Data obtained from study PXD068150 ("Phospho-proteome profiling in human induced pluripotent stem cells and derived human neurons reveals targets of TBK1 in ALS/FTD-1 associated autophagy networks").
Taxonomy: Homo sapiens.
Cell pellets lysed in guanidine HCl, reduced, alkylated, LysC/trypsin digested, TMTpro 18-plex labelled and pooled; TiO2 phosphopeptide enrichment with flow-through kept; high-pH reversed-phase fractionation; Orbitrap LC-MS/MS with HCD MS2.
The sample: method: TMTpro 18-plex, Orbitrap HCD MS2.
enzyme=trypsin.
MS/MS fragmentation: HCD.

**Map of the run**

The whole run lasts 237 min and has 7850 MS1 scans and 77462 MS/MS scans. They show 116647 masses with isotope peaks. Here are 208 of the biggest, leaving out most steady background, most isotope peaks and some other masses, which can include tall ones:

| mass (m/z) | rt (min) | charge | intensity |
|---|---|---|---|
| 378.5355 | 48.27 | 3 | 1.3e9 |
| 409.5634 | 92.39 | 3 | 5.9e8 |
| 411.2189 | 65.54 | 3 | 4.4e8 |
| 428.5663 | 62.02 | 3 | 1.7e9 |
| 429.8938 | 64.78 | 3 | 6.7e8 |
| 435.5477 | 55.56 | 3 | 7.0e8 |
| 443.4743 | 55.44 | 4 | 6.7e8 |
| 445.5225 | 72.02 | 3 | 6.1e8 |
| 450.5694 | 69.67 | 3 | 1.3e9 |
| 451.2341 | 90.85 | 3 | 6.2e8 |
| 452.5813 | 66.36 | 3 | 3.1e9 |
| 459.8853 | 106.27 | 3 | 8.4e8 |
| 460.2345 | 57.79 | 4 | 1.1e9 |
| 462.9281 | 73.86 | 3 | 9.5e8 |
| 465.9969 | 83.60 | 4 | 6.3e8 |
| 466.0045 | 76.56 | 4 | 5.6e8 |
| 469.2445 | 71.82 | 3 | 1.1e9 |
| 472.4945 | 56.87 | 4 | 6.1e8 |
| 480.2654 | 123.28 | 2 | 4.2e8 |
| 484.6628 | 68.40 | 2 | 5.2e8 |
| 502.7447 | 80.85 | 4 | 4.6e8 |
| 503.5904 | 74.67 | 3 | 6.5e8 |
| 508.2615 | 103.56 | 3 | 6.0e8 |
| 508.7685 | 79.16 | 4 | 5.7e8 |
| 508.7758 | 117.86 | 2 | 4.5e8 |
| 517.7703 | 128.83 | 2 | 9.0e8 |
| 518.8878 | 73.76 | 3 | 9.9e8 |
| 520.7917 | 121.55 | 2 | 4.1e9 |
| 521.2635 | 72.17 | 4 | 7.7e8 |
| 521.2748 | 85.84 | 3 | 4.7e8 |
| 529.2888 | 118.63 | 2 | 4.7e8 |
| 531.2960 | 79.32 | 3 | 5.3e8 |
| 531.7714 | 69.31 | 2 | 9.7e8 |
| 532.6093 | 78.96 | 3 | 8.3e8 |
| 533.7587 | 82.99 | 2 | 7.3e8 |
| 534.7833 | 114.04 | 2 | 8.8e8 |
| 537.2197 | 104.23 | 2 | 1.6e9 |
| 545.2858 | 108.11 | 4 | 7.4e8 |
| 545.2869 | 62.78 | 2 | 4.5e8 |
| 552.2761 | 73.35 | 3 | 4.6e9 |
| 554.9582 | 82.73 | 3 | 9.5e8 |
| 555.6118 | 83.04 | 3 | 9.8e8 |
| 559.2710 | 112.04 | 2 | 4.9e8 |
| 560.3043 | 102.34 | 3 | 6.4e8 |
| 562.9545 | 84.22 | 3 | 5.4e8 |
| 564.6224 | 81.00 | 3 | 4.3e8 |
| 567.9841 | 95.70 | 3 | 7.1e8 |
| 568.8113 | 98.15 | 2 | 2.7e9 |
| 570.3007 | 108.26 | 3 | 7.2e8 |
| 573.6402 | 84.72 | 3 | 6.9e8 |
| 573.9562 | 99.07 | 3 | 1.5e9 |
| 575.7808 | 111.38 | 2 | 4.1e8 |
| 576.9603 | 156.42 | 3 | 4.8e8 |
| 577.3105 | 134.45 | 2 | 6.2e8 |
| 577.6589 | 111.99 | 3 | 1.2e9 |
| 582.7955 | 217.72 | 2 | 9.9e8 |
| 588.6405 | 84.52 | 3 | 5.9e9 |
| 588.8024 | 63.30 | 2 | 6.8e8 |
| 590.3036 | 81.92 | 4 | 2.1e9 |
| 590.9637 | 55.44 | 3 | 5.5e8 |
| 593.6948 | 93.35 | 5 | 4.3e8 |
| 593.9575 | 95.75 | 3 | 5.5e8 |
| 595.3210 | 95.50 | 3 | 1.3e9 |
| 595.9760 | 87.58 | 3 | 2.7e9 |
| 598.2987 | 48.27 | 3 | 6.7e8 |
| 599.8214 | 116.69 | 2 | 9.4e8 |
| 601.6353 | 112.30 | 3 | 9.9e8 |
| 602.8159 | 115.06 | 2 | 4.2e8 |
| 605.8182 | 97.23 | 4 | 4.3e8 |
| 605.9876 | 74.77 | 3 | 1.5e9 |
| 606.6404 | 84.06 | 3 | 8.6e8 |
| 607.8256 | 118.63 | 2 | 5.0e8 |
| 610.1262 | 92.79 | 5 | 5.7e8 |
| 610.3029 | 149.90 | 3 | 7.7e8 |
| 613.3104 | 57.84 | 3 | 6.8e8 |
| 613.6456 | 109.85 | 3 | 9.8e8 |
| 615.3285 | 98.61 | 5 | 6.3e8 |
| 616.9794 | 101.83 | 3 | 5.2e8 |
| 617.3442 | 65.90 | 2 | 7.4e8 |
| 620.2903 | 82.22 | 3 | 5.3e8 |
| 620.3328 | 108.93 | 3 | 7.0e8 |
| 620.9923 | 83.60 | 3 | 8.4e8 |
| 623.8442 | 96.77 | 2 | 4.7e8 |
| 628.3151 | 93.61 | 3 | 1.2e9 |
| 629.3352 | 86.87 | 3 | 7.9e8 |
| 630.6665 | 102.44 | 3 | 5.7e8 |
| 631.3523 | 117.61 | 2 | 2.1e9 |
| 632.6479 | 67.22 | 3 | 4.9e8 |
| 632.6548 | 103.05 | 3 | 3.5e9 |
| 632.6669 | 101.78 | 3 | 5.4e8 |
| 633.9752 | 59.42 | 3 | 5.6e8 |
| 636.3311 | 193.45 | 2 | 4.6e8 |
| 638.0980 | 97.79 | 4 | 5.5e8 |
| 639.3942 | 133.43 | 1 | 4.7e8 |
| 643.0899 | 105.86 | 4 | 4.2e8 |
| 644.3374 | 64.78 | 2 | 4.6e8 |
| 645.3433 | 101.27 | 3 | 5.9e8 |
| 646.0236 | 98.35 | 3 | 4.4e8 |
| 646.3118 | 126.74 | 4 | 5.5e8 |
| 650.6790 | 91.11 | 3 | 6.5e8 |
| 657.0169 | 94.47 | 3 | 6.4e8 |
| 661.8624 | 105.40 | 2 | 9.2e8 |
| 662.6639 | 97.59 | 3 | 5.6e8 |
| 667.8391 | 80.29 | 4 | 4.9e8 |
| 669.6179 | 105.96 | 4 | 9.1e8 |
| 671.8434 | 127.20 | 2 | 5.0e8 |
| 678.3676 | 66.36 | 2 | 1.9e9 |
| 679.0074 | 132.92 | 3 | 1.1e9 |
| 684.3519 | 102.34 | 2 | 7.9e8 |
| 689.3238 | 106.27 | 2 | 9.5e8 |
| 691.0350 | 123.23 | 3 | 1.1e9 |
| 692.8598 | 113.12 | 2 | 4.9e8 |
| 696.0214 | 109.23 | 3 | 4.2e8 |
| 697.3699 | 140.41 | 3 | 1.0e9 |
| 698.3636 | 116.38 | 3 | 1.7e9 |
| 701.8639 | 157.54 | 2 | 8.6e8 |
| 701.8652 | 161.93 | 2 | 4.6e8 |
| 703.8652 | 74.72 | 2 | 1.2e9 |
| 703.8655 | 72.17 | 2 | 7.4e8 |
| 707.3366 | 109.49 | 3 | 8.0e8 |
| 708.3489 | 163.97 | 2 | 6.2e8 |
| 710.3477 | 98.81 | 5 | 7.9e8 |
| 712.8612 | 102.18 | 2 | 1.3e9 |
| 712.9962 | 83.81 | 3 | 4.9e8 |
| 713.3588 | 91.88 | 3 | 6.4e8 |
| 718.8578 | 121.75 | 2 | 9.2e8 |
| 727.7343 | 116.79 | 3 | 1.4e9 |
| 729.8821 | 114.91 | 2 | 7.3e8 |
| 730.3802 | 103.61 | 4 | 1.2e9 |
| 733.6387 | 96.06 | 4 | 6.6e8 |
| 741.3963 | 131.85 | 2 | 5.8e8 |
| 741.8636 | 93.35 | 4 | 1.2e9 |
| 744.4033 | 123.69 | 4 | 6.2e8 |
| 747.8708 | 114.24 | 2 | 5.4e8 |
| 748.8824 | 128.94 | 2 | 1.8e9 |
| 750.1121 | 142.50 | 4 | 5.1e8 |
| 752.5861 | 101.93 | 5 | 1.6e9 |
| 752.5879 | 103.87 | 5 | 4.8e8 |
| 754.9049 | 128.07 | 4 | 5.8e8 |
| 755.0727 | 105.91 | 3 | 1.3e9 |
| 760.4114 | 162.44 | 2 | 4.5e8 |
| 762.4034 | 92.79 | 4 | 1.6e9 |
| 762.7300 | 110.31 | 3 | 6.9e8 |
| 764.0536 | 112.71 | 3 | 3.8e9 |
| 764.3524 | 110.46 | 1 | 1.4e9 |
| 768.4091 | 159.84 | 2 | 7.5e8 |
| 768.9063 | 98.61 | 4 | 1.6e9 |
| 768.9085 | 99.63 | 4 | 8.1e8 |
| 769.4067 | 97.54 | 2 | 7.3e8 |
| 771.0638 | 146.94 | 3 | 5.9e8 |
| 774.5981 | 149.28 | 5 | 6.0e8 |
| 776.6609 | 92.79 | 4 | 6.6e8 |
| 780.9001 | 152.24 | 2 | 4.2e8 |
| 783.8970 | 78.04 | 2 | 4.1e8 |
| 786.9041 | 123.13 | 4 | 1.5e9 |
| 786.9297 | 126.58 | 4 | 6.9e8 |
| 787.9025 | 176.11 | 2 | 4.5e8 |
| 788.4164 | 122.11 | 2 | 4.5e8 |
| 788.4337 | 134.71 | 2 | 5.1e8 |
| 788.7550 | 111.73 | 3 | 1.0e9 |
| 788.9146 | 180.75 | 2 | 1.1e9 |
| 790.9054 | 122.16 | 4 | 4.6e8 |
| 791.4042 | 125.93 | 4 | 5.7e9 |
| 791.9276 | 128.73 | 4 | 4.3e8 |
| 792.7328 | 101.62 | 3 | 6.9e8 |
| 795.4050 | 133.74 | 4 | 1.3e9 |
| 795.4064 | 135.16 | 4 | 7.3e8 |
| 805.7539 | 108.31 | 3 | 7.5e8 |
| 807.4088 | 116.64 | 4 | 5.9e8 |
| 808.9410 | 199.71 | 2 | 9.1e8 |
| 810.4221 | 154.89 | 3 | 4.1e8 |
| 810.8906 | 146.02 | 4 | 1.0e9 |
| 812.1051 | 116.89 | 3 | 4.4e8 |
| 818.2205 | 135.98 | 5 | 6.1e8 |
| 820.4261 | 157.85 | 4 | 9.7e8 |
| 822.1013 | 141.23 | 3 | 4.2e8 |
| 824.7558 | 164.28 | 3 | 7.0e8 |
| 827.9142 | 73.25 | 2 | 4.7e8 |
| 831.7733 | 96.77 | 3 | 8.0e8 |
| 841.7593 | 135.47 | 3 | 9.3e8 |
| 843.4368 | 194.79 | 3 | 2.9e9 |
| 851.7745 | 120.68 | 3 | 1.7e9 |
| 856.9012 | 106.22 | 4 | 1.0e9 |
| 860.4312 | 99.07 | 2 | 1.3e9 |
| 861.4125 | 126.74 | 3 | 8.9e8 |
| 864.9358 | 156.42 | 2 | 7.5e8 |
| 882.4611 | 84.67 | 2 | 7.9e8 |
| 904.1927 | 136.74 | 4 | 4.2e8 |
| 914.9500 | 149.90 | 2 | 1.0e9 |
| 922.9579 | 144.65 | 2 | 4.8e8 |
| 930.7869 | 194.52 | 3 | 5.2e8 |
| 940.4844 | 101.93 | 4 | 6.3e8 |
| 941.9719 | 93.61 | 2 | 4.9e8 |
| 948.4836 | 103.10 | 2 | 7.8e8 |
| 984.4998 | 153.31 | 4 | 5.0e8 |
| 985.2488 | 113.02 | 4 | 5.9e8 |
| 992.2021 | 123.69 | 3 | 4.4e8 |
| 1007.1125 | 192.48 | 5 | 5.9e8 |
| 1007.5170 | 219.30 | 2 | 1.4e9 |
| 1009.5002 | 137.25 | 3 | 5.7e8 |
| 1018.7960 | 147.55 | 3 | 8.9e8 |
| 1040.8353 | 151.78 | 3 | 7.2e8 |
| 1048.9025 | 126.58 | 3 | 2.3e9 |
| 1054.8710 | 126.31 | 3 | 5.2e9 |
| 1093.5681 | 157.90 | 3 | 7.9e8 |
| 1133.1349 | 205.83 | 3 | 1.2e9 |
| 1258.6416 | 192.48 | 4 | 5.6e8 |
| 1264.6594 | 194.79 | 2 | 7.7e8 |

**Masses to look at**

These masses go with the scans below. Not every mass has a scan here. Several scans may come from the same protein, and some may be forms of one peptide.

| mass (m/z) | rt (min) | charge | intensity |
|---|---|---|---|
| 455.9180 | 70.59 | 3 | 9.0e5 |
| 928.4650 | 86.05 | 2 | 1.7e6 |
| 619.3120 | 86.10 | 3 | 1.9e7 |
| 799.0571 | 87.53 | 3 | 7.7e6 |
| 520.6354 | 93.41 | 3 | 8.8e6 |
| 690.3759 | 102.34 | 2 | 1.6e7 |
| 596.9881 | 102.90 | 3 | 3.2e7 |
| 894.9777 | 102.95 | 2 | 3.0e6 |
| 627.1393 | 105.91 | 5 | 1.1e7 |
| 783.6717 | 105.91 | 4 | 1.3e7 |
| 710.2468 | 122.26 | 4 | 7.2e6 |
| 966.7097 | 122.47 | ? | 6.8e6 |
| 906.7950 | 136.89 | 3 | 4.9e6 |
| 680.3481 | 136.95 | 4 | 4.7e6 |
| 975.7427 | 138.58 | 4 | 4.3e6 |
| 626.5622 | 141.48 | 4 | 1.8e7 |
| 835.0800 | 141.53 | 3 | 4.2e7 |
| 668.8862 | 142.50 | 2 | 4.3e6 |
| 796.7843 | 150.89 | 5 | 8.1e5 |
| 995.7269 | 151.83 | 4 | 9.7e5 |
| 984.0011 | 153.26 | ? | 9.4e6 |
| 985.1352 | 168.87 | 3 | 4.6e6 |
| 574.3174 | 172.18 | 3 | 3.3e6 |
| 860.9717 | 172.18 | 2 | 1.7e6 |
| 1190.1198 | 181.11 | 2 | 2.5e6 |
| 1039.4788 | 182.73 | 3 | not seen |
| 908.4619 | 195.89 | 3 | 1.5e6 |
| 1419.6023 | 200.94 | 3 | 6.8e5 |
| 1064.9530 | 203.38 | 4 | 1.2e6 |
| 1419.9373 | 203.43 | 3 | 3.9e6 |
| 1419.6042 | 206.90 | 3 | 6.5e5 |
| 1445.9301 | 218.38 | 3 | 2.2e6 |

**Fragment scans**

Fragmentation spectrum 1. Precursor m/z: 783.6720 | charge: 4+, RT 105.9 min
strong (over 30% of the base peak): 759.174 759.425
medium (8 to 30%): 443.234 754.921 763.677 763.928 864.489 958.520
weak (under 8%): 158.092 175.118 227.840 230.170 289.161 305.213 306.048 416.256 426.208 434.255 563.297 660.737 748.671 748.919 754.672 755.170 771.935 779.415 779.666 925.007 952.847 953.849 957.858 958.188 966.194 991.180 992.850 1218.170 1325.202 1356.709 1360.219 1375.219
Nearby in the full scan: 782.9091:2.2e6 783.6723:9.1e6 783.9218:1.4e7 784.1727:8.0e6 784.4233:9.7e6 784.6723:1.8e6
Marked peaks:
y_1: 175.118
y_3: 289.161
y_5: 443.234
b_1: 434.255
b_2: 563.297
y_1-17: 158.092
y_5-17: 426.208
y_12-98^2+: 771.935
p-98^4+: 759.174
p-17^4+: 779.415
internal NK[TMTpro]PD: 759.425
whole tag: 305.213
p-17^4+ 13C: 779.666
Ranking:
#1 [TMTpro]-EEVANK[TMTpro]PDRAEIEK[TMTpro]S[Phospho]PGGGR (prob. 0.90)
Source protein: Telomerase-binding protein EST1A (SMG6, Q86US8)

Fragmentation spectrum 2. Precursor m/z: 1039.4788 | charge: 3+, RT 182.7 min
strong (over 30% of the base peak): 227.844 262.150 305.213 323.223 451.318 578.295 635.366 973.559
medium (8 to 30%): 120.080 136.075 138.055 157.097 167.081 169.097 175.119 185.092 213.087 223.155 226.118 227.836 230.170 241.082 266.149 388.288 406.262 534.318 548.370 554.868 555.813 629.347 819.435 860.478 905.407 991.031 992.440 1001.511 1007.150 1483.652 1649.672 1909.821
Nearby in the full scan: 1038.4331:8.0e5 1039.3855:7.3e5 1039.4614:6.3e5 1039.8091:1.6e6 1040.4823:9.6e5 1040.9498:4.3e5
Marked peaks:
y_1: 175.119
y_2: 262.150
y_8: 905.407
y_9: 992.440
b_1: 406.262
b_2: 534.318
b_3: 635.366
b_5: 860.478
b_6: 973.559
b_7^2+: 555.813
b_8^2+: 629.347
immonium F: 120.080
whole tag: 305.213
Ranking:
#1 [TMTpro]-TQTPQLHFLDT[Phospho]DDEVSPTSWGDSR (prob. 0.75)
#2 [TMTpro]-TQTPQLHFLDTDDEVS[Phospho]PTSWGDSR (prob. 0.15)
Source protein: Telomerase-binding protein EST1A (SMG6, Q86US8)

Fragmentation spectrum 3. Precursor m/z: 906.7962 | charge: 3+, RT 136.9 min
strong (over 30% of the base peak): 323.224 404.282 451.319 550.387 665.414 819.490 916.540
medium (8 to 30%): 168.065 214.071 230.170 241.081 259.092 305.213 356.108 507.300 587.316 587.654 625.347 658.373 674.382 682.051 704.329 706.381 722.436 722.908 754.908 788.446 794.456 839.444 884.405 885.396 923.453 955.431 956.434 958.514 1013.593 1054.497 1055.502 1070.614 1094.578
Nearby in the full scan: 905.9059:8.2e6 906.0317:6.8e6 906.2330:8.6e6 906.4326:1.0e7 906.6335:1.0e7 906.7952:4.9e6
Marked peaks:
y_1: 451.319
y_4: 722.436
y_5: 819.490
y_6: 916.540
y_7: 1013.593
y_7^2+: 507.300
y_8: 1070.614
y_11^2+: 706.381
y_12^2+: 754.908
b_1: 404.282
b_5: 788.446
y_11-64^2+: 674.382
y_12-64^2+: 722.908
b_7-98: 958.514
whole tag: 305.213
Ranking:
#1 [TMTpro]-VPASETS[Phospho]PGPPPM[Oxidation]GPPPPSSK[TMTpro] (prob. 0.75)
#2 [TMTpro]-VPASET[Phospho]SPGPPPM[Oxidation]GPPPPSSK[TMTpro] (prob. 0.20)
Source protein: Steroid receptor RNA activator 1 (SRA1, Q9HD15)

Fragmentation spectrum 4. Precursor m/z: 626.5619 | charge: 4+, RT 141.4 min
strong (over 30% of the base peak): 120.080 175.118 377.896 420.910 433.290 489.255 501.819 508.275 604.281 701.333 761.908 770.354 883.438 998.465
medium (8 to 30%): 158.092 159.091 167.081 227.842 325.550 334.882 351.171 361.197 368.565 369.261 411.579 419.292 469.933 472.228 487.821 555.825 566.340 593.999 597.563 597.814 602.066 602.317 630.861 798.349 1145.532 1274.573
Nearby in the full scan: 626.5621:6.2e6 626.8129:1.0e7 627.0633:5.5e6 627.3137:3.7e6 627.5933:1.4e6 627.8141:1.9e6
Marked peaks:
y_1: 175.118
y_2: 361.197
y_3: 489.255
y_4: 604.281
y_5: 701.333
y_5^2+: 351.171
b_1^2+: 369.261
b_2^2+: 433.290
b_3^2+: 501.819
b_3^3+: 334.882
b_4^2+: 566.340
b_4^3+: 377.896
b_5^2+: 630.861
b_5^3+: 420.910
b_6^3+: 469.933
b_7^2+: 761.908
b_7^3+: 508.275
y_1-17: 158.092
y_3-17: 472.228
y_6-98: 770.354
y_7-98: 883.438
y_8-98: 998.465
y_9-98: 1145.532
y_10-98: 1274.573
p-98^4+: 602.066
immonium F: 120.080
immonium W: 159.091
p-98^4+ 13C: 602.317
Ranking:
#1 [TMTpro]-K[TMTpro]QHEEFDLS[Phospho]PDQWR (prob. 0.99)
Source protein: Telomerase-binding protein EST1A (SMG6, Q86US8)

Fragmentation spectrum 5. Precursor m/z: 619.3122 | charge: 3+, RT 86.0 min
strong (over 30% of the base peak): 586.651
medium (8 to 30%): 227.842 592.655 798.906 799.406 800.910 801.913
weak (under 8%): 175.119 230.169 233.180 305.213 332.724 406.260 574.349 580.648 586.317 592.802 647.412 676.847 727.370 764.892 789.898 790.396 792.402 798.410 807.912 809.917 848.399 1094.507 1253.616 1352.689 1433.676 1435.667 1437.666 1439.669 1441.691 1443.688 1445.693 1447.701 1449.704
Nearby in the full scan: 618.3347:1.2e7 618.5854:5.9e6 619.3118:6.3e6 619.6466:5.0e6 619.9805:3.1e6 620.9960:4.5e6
Marked peaks:
y_1: 175.119
y_3^2+: 332.724
y_8^2+: 592.802
b_1: 406.260
y_3-17: 647.412
y_9-98: 1253.616
y_10-98: 1352.689
y_10-98^2+: 676.847
b_3-98: 574.349
b_8-98: 1094.507
p-98^3+: 586.651
whole tag: 305.213
Ranking:
#1 [TMTpro]-TVS[Phospho]SSGC[Carbamidomethyl]EGK[TMTpro]R (prob. 0.85)
#2 [TMTpro]-TVSSS[Phospho]GC[Carbamidomethyl]EGK[TMTpro]R (prob. 0.10)
#3 [TMTpro]-TVSS[Phospho]SGC[Carbamidomethyl]EGK[TMTpro]R (prob. 0.05)
Source protein: Protein Shroom3 (SHROOM3, Q8TF72)

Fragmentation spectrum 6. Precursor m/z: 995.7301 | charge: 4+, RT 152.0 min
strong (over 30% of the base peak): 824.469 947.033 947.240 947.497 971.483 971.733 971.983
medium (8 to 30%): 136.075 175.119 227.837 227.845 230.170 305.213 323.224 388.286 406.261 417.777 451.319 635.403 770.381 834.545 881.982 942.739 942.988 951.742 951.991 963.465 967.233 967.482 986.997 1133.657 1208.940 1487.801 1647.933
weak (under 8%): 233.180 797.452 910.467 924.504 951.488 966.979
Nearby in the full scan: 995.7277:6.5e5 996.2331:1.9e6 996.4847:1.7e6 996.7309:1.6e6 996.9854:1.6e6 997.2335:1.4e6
Marked peaks:
y_1: 175.119
y_4: 834.545
y_4^2+: 417.777
y_7: 1133.657
y_13: 1647.933
y_13^2+: 824.469
b_7-98: 963.465
whole tag: 305.213
Ranking:
#1 [TMTpro]-S[Phospho]SQGTESGK[TMTpro]DS[Phospho]EQENGLGSLSPSDLNK[TMTpro]R (prob. 0.15)
#2 [TMTpro]-SS[Phospho]QGTESGK[TMTpro]DS[Phospho]EQENGLGSLSPSDLNK[TMTpro]R (prob. 0.15)
#3 [TMTpro]-SSQGTES[Phospho]GK[TMTpro]DS[Phospho]EQENGLGSLSPSDLNK[TMTpro]R (prob. 0.05)
Source protein: Telomerase-binding protein EST1A (SMG6, Q86US8), if the peptide is right

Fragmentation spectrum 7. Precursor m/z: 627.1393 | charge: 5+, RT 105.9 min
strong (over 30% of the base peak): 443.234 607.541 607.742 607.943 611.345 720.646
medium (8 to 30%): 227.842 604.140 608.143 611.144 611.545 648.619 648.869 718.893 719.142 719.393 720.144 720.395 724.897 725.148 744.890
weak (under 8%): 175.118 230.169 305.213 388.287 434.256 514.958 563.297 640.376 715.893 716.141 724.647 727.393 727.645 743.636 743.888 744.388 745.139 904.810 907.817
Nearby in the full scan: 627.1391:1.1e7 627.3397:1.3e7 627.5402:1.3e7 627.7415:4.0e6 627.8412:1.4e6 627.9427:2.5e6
The same neutral mass as scan 1, in a different charge state and at about the same time. Shared peaks include scan 1's b_1, b_2, y_1 and y_5.
Marked peaks:
y_1: 175.118
y_5: 443.234
b_1: 434.256
b_2: 563.297
b_6^2+: 640.376
p-98^5+: 607.541
whole tag: 305.213
p-98^5+ 13C: 607.742
p-98^5+ 13C2: 607.943
p-98^5+ 13C3: 608.143
Ranking:
#1 [TMTpro]-EEVANK[TMTpro]PDRAEIEK[TMTpro]S[Phospho]PGGGR (prob. 0.90)
Source protein: Telomerase-binding protein EST1A (SMG6, Q86US8)

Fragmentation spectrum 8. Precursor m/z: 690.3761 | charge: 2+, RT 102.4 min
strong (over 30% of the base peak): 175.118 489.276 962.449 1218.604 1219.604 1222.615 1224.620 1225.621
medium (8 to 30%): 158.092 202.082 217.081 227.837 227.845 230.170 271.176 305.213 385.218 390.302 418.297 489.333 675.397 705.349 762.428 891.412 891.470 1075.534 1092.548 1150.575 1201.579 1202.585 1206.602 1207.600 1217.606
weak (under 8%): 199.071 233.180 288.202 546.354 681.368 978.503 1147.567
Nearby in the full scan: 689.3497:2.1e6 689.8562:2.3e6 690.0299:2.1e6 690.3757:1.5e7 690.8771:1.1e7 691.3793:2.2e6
Marked peaks:
y_1: 175.118
y_2: 288.202
y_4: 489.276
y_6: 705.349
y_8: 891.412
y_9: 962.449
b_1: 418.297
b_2: 489.333
b_3: 546.354
b_4: 675.397
b_5: 762.428
b_6: 891.470
b_7: 978.503
b_8: 1092.548
y_1-17: 158.092
y_2-17: 271.176
y_3-17: 385.218
a_1: 390.302
p-18^2+: 681.368
whole tag: 305.213
Ranking:
#1 [TMTpro]-LAGESESNLR (prob. 0.99)
Source protein: Transitional endoplasmic reticulum ATPase (VCP, P55072)

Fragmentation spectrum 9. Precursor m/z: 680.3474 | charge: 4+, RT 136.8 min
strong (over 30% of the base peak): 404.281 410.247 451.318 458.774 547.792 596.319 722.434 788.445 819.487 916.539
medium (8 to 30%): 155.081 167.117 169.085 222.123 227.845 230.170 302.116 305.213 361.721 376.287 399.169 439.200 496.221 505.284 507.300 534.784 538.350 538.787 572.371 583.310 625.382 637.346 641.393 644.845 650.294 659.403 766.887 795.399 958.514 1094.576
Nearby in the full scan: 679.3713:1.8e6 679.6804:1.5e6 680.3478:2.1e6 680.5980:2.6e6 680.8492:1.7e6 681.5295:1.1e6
Marked peaks:
y_1: 451.318
y_2: 538.350
y_3: 625.382
y_4: 722.434
y_4^2+: 361.721
y_5: 819.487
y_5^2+: 410.247
y_6: 916.539
y_6^2+: 458.774
y_7^2+: 507.300
b_1: 404.281
b_3: 572.371
b_4: 659.403
b_5: 788.445
b_4-18: 641.393
b_7-98: 958.514
a_1: 376.287
internal PG: 155.081
internal PM[Oxidation]G: 302.116
internal PPM[Oxidation]G: 399.169
internal PPPM[Oxidation]: 439.200
internal PPPM[Oxidation]G: 496.221
whole tag: 305.213
Ranking:
#1 [TMTpro]-VPASETS[Phospho]PGPPPM[Oxidation]GPPPPSSK[TMTpro] (prob. 0.85)
#2 [TMTpro]-VPASET[Phospho]SPGPPPM[Oxidation]GPPPPSSK[TMTpro] (prob. 0.10)
Source protein: Steroid receptor RNA activator 1 (SRA1, Q9HD15)

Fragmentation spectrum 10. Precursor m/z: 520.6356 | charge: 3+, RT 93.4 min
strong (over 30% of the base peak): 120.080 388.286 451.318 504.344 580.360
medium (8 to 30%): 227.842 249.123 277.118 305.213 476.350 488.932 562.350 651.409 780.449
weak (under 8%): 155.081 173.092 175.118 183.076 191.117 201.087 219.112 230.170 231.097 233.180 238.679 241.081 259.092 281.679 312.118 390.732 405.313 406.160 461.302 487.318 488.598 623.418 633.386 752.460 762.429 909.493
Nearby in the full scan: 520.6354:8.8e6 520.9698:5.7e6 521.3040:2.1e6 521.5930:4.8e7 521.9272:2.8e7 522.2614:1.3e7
Marked peaks:
y_1: 451.318
y_2: 580.360
b_2: 504.344
b_3: 651.409
b_4: 780.449
b_4^2+: 390.732
b_5: 909.493
y_2-18: 562.350
y_2-18^2+: 281.679
y_3-18: 633.386
y_4-18: 762.429
b_2-17: 487.318
a_1: 405.313
a_2: 476.350
a_3: 623.418
a_4: 752.460
internal EA-28: 173.092
internal EA-18: 183.076
internal AF-28: 191.117
internal EA: 201.087
internal AF: 219.112
internal EE-28: 231.097
internal EE-18: 241.081
internal FE-28: 249.123
internal EE: 259.092
internal FE: 277.118
internal FEE: 406.160
immonium F: 120.080
whole tag: 305.213
Ranking:
#1 [TMTpro]-KAFEEAEK[TMTpro] (prob. 0.60)
#2 K[TMTpro]AFEEAEK[TMTpro] (prob. 0.30)
Source protein: Transitional endoplasmic reticulum ATPase (VCP, P55072)

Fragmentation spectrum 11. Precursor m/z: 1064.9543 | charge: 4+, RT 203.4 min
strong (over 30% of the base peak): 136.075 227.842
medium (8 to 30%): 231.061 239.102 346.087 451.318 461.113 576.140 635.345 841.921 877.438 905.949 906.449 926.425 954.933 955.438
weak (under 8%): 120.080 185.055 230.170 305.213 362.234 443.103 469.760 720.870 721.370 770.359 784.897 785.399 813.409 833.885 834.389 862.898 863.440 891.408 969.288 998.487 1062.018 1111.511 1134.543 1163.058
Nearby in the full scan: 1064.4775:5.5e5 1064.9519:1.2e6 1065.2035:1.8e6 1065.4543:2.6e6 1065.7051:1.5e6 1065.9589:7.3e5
Marked peaks:
y_2: 239.102
b_1: 362.234
b_12^2+: 833.885
b_15^2+: 926.425
b_16^2+: 954.933
b_4-98: 635.345
b_6-98^2+: 469.760
b_11-98^2+: 720.870
b_12-98^2+: 784.897
b_13-98^2+: 813.409
b_14-98^2+: 841.921
b_15-98^2+: 877.438
b_16-98^2+: 905.949
b_19-98^2+: 1062.018
internal DD: 231.061
internal DDD: 346.087
immonium F: 120.080
immonium Y: 136.075
whole tag: 305.213
b_11-98^2+ 13C: 721.370
b_12-98^2+ 13C: 785.399
b_12^2+ 13C: 834.389
b_16-98^2+ 13C: 906.449
b_16^2+ 13C: 955.438
Ranking:
#1 [TMTpro]-GFGS[Phospho]FRFPSGNQGGAGPSQGSGGGTGGSVYTEDNDDDLYG with an M+1 precursor (prob. 0.40)
#2 [TMTpro]-GFGS[Phospho]FRFPSGNQGGAGPSQGSGGGTGGSVYTEDN[Deamidated]DDDLYG (prob. 0.35)
#3 [TMTpro]-GFGS[Phospho]FRFPSGNQGGAGPSQ[Deamidated]GSGGGTGGSVYTEDNDDDLYG (prob. 0.10)
Source protein: Transitional endoplasmic reticulum ATPase (VCP, P55072)

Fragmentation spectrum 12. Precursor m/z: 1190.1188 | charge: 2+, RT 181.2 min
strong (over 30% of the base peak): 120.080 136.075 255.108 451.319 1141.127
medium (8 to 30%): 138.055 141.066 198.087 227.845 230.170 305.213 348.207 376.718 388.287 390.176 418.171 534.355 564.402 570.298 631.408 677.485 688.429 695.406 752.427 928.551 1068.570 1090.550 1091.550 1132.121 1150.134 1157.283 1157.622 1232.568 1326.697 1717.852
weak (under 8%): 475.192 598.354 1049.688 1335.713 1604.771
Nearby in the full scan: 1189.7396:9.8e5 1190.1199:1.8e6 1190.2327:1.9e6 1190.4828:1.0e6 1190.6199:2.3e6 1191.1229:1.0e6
Marked peaks:
y_1: 451.319
y_2: 564.402
y_3: 677.485
y_7: 1049.688
y_12^2+: 928.551
b_10-98: 1232.568
b_14-98: 1604.771
b_15-98: 1717.852
p-98^2+: 1141.127
whole tag: 305.213
Ranking:
#1 [Acetyl]-AS[Phospho]GADSK[TMTpro]GDDLSTAILK[TMTpro] (prob. 0.70)
#2 [Acetyl]-ASGADS[Phospho]K[TMTpro]GDDLSTAILK[TMTpro] (prob. 0.15)
Source protein: Transitional endoplasmic reticulum ATPase (VCP, P55072)

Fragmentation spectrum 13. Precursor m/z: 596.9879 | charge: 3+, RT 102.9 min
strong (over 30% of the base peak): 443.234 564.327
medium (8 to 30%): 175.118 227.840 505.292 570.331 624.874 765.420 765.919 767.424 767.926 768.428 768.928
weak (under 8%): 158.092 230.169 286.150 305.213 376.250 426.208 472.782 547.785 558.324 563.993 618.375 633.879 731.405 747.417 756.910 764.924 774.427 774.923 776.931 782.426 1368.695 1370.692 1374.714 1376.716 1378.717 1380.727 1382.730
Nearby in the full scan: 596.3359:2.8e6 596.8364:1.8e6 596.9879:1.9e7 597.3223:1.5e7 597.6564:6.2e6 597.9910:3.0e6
Marked peaks:
y_1: 175.118
y_5: 443.234
b_1: 376.250
b_2: 505.292
b_3: 618.375
b_4: 747.417
y_1-17: 158.092
y_5-17: 426.208
y_7-98^2+: 472.782
b_6-98^2+: 624.874
p-98^3+: 564.327
whole tag: 305.213
Ranking:
#1 [TMTpro]-AEIEK[TMTpro]S[Phospho]PGGGR (prob. 0.99)
Source protein: Telomerase-binding protein EST1A (SMG6, Q86US8)

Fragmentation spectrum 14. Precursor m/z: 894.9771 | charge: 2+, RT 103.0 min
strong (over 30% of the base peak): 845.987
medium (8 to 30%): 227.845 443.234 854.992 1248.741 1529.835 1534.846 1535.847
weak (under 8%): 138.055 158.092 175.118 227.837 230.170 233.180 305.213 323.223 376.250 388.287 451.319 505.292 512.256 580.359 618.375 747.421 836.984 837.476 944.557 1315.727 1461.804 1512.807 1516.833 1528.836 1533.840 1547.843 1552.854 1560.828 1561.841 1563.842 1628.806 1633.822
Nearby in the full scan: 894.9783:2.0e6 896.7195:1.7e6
The same neutral mass as scan 13, in a different charge state and at about the same time. Recurring here: scan 13's b_1, b_2, b_3, b_4, y_1 and y_5.
Marked peaks:
y_1: 175.118
y_5: 443.234
b_1: 376.250
b_2: 505.292
b_3: 618.375
b_4: 747.421
y_1-17: 158.092
y_6-98: 512.256
y_7-98: 944.557
y_10-98: 1315.727
b_6-98: 1248.741
p-98^2+: 845.987
whole tag: 305.213
Ranking:
#1 [TMTpro]-AEIEK[TMTpro]S[Phospho]PGGGR (prob. 0.99)
Source protein: Telomerase-binding protein EST1A (SMG6, Q86US8)

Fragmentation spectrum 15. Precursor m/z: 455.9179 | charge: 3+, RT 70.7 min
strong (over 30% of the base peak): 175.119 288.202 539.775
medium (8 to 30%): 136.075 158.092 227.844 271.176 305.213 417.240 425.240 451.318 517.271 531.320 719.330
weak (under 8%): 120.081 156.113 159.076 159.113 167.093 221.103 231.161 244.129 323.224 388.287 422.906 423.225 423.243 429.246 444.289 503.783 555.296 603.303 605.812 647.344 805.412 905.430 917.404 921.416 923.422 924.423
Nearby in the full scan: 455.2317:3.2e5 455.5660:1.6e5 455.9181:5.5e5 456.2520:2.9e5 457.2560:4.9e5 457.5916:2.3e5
Marked peaks:
y_1: 175.119
y_2: 288.202
y_4: 517.271
y_6: 719.330
y_8: 905.430
b_1^2+: 231.161
b_5^2+: 425.240
b_7^2+: 539.775
y_1-17: 158.092
y_2-17: 271.176
b_2-17: 531.320
whole tag: 305.213
Ranking:
#1 [TMTpro]-RSVSDNDIR (prob. 0.99)
Source protein: Transitional endoplasmic reticulum ATPase (VCP, P55072)

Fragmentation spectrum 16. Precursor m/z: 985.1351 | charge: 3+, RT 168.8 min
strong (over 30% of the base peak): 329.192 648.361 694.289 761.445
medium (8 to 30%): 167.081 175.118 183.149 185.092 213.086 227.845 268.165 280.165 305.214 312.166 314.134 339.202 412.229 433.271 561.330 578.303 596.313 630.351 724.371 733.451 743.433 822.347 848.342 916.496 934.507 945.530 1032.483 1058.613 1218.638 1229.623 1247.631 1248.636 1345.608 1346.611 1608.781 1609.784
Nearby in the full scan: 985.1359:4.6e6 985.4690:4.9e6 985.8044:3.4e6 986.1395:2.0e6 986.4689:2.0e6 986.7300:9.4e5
Marked peaks:
y_1: 175.118
y_3: 329.192
y_6: 694.289
y_8: 822.347
y_10: 1032.483
y_13: 1345.608
b_1: 433.271
b_2: 561.330
b_3: 648.361
b_4: 761.445
b_6: 945.530
b_7: 1058.613
b_8: 1218.638
b_12: 1608.781
y_3-17: 312.166
y_4-98: 412.229
y_6-98: 596.313
y_8-98: 724.371
y_10-98: 934.507
y_13-98: 1247.631
b_3-18: 630.351
b_4-18: 743.433
a_4: 733.451
internal PS-18: 167.081
internal PS: 185.092
internal DP: 213.086
internal PLG: 268.165
internal PDT: 314.134
internal PLGA: 339.202
whole tag: 305.214
y_13-98 13C: 1248.636
y_13 13C: 1346.611
b_12 13C: 1609.784
Ranking:
#1 [TMTpro]-QQSLPSLC[Carbamidomethyl]STSDPDTPLGAPST[Phospho]PGR (prob. 0.98)
Source protein: Protein Shroom3 (SHROOM3, Q8TF72)

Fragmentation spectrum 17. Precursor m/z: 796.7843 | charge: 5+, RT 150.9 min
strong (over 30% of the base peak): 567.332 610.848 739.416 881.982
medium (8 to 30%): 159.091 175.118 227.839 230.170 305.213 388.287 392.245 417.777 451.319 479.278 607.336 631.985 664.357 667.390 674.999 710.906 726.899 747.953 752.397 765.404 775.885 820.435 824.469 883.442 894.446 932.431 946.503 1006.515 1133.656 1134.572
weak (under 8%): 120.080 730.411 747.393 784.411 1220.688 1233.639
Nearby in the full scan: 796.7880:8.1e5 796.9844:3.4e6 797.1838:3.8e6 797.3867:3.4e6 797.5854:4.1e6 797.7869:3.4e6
Marked peaks:
y_1: 175.118
y_4^2+: 417.777
y_7: 1133.656
y_7^2+: 567.332
y_8: 1220.688
y_8^2+: 610.848
y_9^2+: 667.390
y_10^2+: 710.906
y_11^2+: 739.416
y_13^2+: 824.469
b_1: 392.245
b_2: 479.278
b_3: 607.336
b_4: 664.357
b_5: 765.404
b_6: 894.446
b_9^2+: 775.885
y_11-18^2+: 730.411
b_5-18: 747.393
b_9-98^2+: 726.899
b_10-98^2+: 784.411
b_12-98^2+: 932.431
whole tag: 305.213
Ranking:
#1 [TMTpro]-SSQGTES[Phospho]GK[TMTpro]DS[Phospho]EQENGLGSLSPSDLNK[TMTpro]R (prob. 0.95)
Source protein: Telomerase-binding protein EST1A (SMG6, Q86US8)

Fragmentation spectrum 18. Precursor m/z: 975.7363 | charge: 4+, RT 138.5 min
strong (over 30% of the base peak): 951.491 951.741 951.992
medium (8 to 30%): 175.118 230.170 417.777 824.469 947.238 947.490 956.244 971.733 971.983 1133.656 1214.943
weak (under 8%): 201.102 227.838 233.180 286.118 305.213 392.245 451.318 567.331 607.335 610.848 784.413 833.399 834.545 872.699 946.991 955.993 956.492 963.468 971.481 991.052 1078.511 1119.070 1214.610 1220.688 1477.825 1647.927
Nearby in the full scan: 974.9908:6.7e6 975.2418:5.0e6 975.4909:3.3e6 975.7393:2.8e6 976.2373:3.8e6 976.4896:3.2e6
Marked peaks:
y_1: 175.118
y_4: 834.545
y_4^2+: 417.777
y_7: 1133.656
y_7^2+: 567.331
y_8: 1220.688
y_8^2+: 610.848
y_11: 1477.825
y_13: 1647.927
y_13^2+: 824.469
b_1: 392.245
b_3: 607.335
b_10^2+: 833.399
b_7-98: 963.468
b_10-98^2+: 784.413
p-17^4+: 971.481
whole tag: 305.213
p-17^4+ 13C: 971.733
p-17^4+ 13C2: 971.983
Ranking:
#1 [TMTpro]-SSQGTES[Phospho]GK[TMTpro]DSEQENGLGSLSPSDLNK[TMTpro]R (prob. 0.50)
#2 [TMTpro]-SSQGT[Phospho]ESGK[TMTpro]DSEQENGLGSLSPSDLNK[TMTpro]R (prob. 0.35)
#3 [TMTpro]-SS[Phospho]QGTESGK[TMTpro]DSEQENGLGSLSPSDLNK[TMTpro]R (prob. 0.05)
Source protein: Telomerase-binding protein EST1A (SMG6, Q86US8)

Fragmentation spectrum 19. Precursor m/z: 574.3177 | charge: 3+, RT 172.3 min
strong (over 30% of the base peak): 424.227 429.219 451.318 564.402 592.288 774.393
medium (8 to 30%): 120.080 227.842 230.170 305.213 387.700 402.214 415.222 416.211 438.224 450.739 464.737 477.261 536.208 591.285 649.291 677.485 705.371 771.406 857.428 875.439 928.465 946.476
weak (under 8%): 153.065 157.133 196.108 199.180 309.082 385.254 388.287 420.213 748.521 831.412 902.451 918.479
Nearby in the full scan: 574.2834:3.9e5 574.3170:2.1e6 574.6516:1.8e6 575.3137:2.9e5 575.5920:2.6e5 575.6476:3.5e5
Marked peaks:
y_1: 451.318
y_2: 564.402
y_3: 677.485
y_4: 748.521
b_2: 477.261
b_3: 592.288
b_4: 705.371
b_5-98: 774.393
b_6-98: 875.439
b_7-98: 946.476
whole tag: 305.213
Ranking:
#1 [TMTpro]-GDDLS[Phospho]TAILK[TMTpro] (prob. 0.98)
Source protein: Transitional endoplasmic reticulum ATPase (VCP, P55072)

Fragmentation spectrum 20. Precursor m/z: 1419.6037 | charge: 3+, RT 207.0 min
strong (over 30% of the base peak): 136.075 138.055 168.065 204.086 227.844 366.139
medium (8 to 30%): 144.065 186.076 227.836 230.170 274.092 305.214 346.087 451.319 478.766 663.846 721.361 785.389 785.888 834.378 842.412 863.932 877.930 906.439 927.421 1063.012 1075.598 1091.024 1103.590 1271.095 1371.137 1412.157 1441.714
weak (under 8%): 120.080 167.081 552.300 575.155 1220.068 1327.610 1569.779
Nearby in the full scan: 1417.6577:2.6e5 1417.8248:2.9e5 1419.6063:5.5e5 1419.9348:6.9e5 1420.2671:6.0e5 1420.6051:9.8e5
Marked peaks:
b_6^2+: 478.766
b_7: 1103.590
b_7^2+: 552.300
b_10-18^2+: 663.846
b_11-18: 1441.714
b_11-18^2+: 721.361
b_12-18: 1569.779
b_12-18^2+: 785.389
b_12-17^2+: 785.888
b_14-18^2+: 842.412
b_15-18^2+: 877.930
b_16-18^2+: 906.439
b_20-98^2+: 1091.024
b_24-98^2+: 1220.068
b_27-98^2+: 1327.610
b_28-98^2+: 1371.137
a_7: 1075.598
internal DDD: 346.087
immonium F: 120.080
immonium Y: 136.075
whole tag: 305.214
Ranking:
#1 [TMTpro]-GFGSFRFPSGN[Deamidated]QGGAGPS[Phospho]QGSGGGTGGSVYTEDNDDDLYG (prob. 0.25)
#2 [TMTpro]-GFGSFRFPSGNQGGAGPS[Phospho]Q[Deamidated]GSGGGTGGSVYTEDNDDDLYG (prob. 0.15)
#3 [TMTpro]-GFGSFRFPSGNQ[Deamidated]GGAGPS[Phospho]QGSGGGTGGSVYTEDNDDDLYG (prob. 0.10)
Source protein: Transitional endoplasmic reticulum ATPase (VCP, P55072), if the peptide is right

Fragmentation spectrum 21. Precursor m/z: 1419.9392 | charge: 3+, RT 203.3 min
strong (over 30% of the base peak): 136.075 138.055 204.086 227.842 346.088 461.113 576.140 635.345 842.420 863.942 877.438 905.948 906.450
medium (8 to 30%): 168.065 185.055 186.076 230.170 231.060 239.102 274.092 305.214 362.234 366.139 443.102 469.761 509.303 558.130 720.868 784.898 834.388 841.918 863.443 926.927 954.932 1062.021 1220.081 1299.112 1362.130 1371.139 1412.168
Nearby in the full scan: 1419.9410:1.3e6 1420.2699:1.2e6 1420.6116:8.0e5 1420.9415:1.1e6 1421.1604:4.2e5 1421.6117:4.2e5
Marked peaks:
y_2: 239.102
b_1: 362.234
b_2: 509.303
b_16^2+: 954.932
b_4-98: 635.345
b_6-98^2+: 469.761
b_11-98^2+: 720.868
b_12-98^2+: 784.898
b_14-98^2+: 841.918
b_15-98^2+: 877.438
b_16-98^2+: 905.948
b_19-98^2+: 1062.021
internal DDD: 346.088
immonium Y: 136.075
whole tag: 305.214
b_14-98^2+ 13C: 842.420
b_16-98^2+ 13C: 906.450
Ranking:
#1 [TMTpro]-GFGS[Phospho]FRFPSGNQGGAGPSQGSGGGTGGSVYTEDNDDDLYG with an M+2 precursor (prob. 0.55)
#2 [TMTpro]-GFGS[Phospho]FRFPSGNQGGAGPSQGSGGGTGGSVYTEDN[Deamidated]DDDLYG with an M+1 precursor (prob. 0.15)
#3 [TMTpro]-GFGS[Phospho]FRFPSGNQGGAGPSQ[Deamidated]GSGGGTGGSVYTEDNDDDLYG with an M+1 precursor (prob. 0.15)
Source protein: Transitional endoplasmic reticulum ATPase (VCP, P55072)

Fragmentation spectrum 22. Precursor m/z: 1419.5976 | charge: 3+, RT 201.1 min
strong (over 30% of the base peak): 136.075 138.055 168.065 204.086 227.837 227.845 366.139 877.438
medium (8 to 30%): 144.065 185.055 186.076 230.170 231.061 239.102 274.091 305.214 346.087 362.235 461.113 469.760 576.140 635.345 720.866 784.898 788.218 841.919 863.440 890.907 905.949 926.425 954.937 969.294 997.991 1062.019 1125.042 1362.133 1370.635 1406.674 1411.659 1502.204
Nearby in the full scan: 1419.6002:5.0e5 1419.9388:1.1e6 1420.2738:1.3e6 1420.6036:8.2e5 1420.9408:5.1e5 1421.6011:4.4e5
Marked peaks:
y_2: 239.102
b_1: 362.235
b_14^2+: 890.907
b_15^2+: 926.425
b_16^2+: 954.937
b_4-98: 635.345
b_6-98^2+: 469.760
b_11-98^2+: 720.866
b_12-98^2+: 784.898
b_14-98^2+: 841.919
b_15-98^2+: 877.438
b_16-98^2+: 905.949
b_18-98^2+: 997.991
b_19-98^2+: 1062.019
b_28-98^2+: 1370.635
internal DN[Deamidated]D: 346.087
internal DN[Deamidated]DD: 461.113
immonium Y: 136.075
whole tag: 305.214
Ranking:
#1 [TMTpro]-GFGS[Phospho]FRFPSGNQGGAGPSQGSGGGTGGSVYTEDN[Deamidated]DDDLYG (prob. 0.75)
#2 [TMTpro]-GFGS[Phospho]FRFPSGNQGGAGPSQGSGGGTGGSVYTEDNDDDLYG with an M+1 precursor (prob. 0.15)
Source protein: Transitional endoplasmic reticulum ATPase (VCP, P55072)

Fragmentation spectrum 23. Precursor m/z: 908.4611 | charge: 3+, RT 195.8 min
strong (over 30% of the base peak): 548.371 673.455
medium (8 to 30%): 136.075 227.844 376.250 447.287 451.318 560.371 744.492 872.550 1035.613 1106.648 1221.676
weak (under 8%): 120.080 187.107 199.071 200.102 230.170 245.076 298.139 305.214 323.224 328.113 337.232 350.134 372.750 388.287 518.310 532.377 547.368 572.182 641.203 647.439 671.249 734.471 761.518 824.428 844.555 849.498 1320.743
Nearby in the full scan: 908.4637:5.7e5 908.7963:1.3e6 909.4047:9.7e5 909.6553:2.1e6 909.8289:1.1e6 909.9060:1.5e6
Marked peaks:
y_1: 451.318
y_2: 548.371
y_3: 647.439
y_4: 734.471
y_5: 849.498
b_1: 376.250
b_2: 447.287
b_3: 560.371
b_4: 673.455
b_5: 744.492
b_6: 872.550
b_7: 1035.613
b_8: 1106.648
b_9: 1221.676
b_10: 1320.743
a_3: 532.377
a_6: 844.555
internal SV: 187.107
internal AQ: 200.102
internal DE: 245.076
internal YAD: 350.134
immonium Y: 136.075
whole tag: 305.214
Ranking:
#1 [TMTpro]-AALLAQYADVT[Phospho]DEEDSVPK[TMTpro] (prob. 0.99)
Source protein: Isoform 2 of Coiled-coil domain-containing protein 43 (CCDC43, Q96MW1-2)

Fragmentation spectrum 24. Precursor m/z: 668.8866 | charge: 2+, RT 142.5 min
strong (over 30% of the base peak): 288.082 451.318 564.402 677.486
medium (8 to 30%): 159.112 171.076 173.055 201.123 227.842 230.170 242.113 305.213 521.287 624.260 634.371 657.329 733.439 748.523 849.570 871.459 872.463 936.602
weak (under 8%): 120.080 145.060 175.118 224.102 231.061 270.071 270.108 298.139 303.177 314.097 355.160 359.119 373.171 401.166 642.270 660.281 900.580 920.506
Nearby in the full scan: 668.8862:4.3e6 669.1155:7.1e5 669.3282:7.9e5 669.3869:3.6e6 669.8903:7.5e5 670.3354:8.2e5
Compared with scan 19, this peptide measures about 384.17 Da lighter. Recurring here: scan 19's y_1, y_2, y_3 and y_4.
Marked peaks:
y_1: 451.318
y_2: 564.402
y_3: 677.486
y_4: 748.523
y_5: 849.570
y_6: 936.602
b_2: 173.055
b_3: 288.082
b_4: 401.166
b_7: 660.281
b_3-18: 270.071
b_7-18: 642.270
a_2: 145.060
a_4: 373.171
internal LS: 201.123
internal DD: 231.061
whole tag: 305.213
Ranking:
#1 GDDLSTAILK[TMTpro] (prob. 0.99)
Source protein: Transitional endoplasmic reticulum ATPase (VCP, P55072)

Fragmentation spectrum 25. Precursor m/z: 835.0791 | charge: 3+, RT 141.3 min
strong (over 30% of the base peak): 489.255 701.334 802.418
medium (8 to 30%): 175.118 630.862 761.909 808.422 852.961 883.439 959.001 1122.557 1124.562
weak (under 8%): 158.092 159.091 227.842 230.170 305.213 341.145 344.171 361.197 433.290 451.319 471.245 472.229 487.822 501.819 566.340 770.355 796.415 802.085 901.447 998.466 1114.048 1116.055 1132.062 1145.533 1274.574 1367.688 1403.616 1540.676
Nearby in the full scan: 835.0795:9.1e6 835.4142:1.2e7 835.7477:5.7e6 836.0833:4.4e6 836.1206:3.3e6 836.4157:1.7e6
The same neutral mass as scan 4, at another charge and at about the same time. The peaks in common include that scan's b_3^2+, b_4^2+, b_5^2+, b_7^2+, y_1, y_2, y_3 and y_5.
Marked peaks:
y_1: 175.118
y_2: 361.197
y_3: 489.255
y_5: 701.334
b_2^2+: 433.290
b_3^2+: 501.819
b_4^2+: 566.340
b_5^2+: 630.862
b_7^2+: 761.909
y_1-17: 158.092
y_2-17: 344.171
y_3-18: 471.245
y_3-17: 472.229
y_6-98: 770.355
y_7-98: 883.439
y_8-98: 998.466
y_9-98: 1145.533
y_10-98: 1274.574
y_11-98: 1403.616
y_12-98: 1540.676
b_9-98^2+: 852.961
b_11-98^2+: 959.001
p-98^3+: 802.418
internal PDQ: 341.145
immonium W: 159.091
whole tag: 305.213
Ranking:
#1 [TMTpro]-K[TMTpro]QHEEFDLS[Phospho]PDQWR (prob. 0.99)
Source protein: Telomerase-binding protein EST1A (SMG6, Q86US8)

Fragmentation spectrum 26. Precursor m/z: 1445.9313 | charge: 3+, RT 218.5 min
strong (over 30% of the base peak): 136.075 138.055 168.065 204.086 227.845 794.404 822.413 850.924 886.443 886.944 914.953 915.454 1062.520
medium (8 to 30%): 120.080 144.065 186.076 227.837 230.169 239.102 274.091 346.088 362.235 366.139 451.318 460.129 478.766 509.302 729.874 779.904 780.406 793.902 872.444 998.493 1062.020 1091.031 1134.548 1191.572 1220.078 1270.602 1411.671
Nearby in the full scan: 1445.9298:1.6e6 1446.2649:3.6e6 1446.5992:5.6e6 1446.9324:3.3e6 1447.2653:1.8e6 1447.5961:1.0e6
Marked peaks:
y_2: 239.102
b_1: 362.235
b_2: 509.302
b_6^2+: 478.766
b_11^2+: 729.874
b_12^2+: 793.902
b_13^2+: 822.413
b_14^2+: 850.924
b_15^2+: 886.443
b_16^2+: 914.953
b_19-98^2+: 1062.020
internal DDD: 346.088
internal DNDD: 460.129
immonium F: 120.080
immonium Y: 136.075
b_12^2+ 13C: 794.404
b_15^2+ 13C: 886.944
b_16^2+ 13C: 915.454
b_19-98^2+ 13C: 1062.520
Ranking:
#1 [TMTpro]-GFGSFRFPSGNQGGAGPS[Phospho]QGSGGGTGGS[Phospho]VYTEDNDDDLYG (prob. 0.20)
#2 [TMTpro]-GFGSFRFPSGNQGGAGPS[Phospho]QGS[Phospho]GGGTGGSVYTEDNDDDLYG (prob. 0.15)
#3 [TMTpro]-GFGSFRFPSGNQGGAGPS[Phospho]QGSGGGTGGSVYT[Phospho]EDNDDDLYG (prob. 0.10)
#4 [TMTpro]-GFGSFRFPSGNQGGAGPS[Phospho]QGSGGGT[Phospho]GGSVYTEDNDDDLYG (prob. 0.10)
Source protein: Transitional endoplasmic reticulum ATPase (VCP, P55072), if the peptide is right

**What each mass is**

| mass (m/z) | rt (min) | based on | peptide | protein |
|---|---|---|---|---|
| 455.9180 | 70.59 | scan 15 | [TMTpro]-RSVSDNDIR | VCP |
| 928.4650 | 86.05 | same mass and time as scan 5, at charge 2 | [TMTpro]-TVS[Phospho]SSGC[Carbamidomethyl]EGK[TMTpro]R (site uncertain) | SHROOM3 |
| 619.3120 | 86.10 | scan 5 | [TMTpro]-TVS[Phospho]SSGC[Carbamidomethyl]EGK[TMTpro]R (site uncertain) | SHROOM3 |
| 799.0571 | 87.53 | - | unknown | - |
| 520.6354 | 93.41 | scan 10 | [TMTpro]-KAFEEAEK[TMTpro] (site uncertain) | VCP |
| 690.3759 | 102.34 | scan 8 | [TMTpro]-LAGESESNLR | VCP |
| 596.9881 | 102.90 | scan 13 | [TMTpro]-AEIEK[TMTpro]S[Phospho]PGGGR | SMG6 |
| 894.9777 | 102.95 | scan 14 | [TMTpro]-AEIEK[TMTpro]S[Phospho]PGGGR | SMG6 |
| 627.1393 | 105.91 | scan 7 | [TMTpro]-EEVANK[TMTpro]PDRAEIEK[TMTpro]S[Phospho]PGGGR | SMG6 |
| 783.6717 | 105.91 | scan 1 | [TMTpro]-EEVANK[TMTpro]PDRAEIEK[TMTpro]S[Phospho]PGGGR | SMG6 |
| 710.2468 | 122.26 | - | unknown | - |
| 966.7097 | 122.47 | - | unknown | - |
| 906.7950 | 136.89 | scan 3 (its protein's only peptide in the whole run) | [TMTpro]-VPASETS[Phospho]PGPPPM[Oxidation]GPPPPSSK[TMTpro] (site uncertain) | SRA1 (rests on one peptide) |
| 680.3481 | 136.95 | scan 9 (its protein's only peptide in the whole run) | [TMTpro]-VPASETS[Phospho]PGPPPM[Oxidation]GPPPPSSK[TMTpro] (site uncertain) | SRA1 (rests on one peptide) |
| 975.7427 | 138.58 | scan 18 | [TMTpro]-SSQGTES[Phospho]GK[TMTpro]DSEQENGLGSLSPSDLNK[TMTpro]R (site uncertain) | SMG6 |
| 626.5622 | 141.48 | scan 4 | [TMTpro]-K[TMTpro]QHEEFDLS[Phospho]PDQWR | SMG6 |
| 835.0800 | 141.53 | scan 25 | [TMTpro]-K[TMTpro]QHEEFDLS[Phospho]PDQWR | SMG6 |
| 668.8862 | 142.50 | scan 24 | GDDLSTAILK[TMTpro] | VCP |
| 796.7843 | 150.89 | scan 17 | [TMTpro]-SSQGTES[Phospho]GK[TMTpro]DS[Phospho]EQENGLGSLSPSDLNK[TMTpro]R | SMG6 |
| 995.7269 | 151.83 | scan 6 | [TMTpro]-S[Phospho]SQGTESGK[TMTpro]DS[Phospho]EQENGLGSLSPSDLNK[TMTpro]R (only a guess) | SMG6, if the peptide is right |
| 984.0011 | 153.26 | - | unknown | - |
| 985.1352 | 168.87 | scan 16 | [TMTpro]-QQSLPSLC[Carbamidomethyl]STSDPDTPLGAPST[Phospho]PGR | SHROOM3 |
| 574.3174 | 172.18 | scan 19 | [TMTpro]-GDDLS[Phospho]TAILK[TMTpro] | VCP |
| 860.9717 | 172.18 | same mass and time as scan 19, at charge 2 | [TMTpro]-GDDLS[Phospho]TAILK[TMTpro] | VCP |
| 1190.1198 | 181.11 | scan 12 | [Acetyl]-AS[Phospho]GADSK[TMTpro]GDDLSTAILK[TMTpro] (site uncertain) | VCP |
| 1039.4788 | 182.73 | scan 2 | [TMTpro]-TQTPQLHFLDT[Phospho]DDEVSPTSWGDSR (site uncertain) | SMG6 |
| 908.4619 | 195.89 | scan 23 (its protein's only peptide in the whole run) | [TMTpro]-AALLAQYADVT[Phospho]DEEDSVPK[TMTpro] | CCDC43 (rests on one peptide) |
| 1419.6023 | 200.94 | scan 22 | [TMTpro]-GFGS[Phospho]FRFPSGNQGGAGPSQGSGGGTGGSVYTEDN[Deamidated]DDDLYG (uncertain) | VCP |
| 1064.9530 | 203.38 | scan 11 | [TMTpro]-GFGS[Phospho]FRFPSGNQGGAGPSQGSGGGTGGSVYTEDNDDDLYG with an M+1 precursor (uncertain) | VCP |
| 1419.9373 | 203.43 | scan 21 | [TMTpro]-GFGS[Phospho]FRFPSGNQGGAGPSQGSGGGTGGSVYTEDNDDDLYG with an M+2 precursor (uncertain) | VCP |
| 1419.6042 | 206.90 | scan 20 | [TMTpro]-GFGSFRFPSGN[Deamidated]QGGAGPS[Phospho]QGSGGGTGGSVYTEDNDDDLYG (only a guess) | VCP, if the peptide is right |
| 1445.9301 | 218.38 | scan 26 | [TMTpro]-GFGSFRFPSGNQGGAGPS[Phospho]QGSGGGTGGS[Phospho]VYTEDNDDDLYG (only a guess) | VCP, if the peptide is right |

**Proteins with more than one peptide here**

- Scans 1, 2, 4, 7, 13, 14, 17, 18 and 25: 5 peptides of Telomerase-binding protein EST1A (SMG6, Q86US8). These scans cover residues 189-208, 469-492, 823-836 and 864-891 of its 1419 residues. Scan 6 may belong here too.
- Scans 5 and 16: 2 peptides of Protein Shroom3 (SHROOM3, Q8TF72). These scans cover residues 1460-1484 and 1723-1733 of its 1996 residues.
- Scans 8, 10, 11, 12, 15, 19, 21, 22 and 24: 6 peptides of Transitional endoplasmic reticulum ATPase (VCP, P55072). These scans cover residues 2-18, 278-295, 745-753 and 767-806 of its 806 residues. Scans 20 and 26 may belong here too.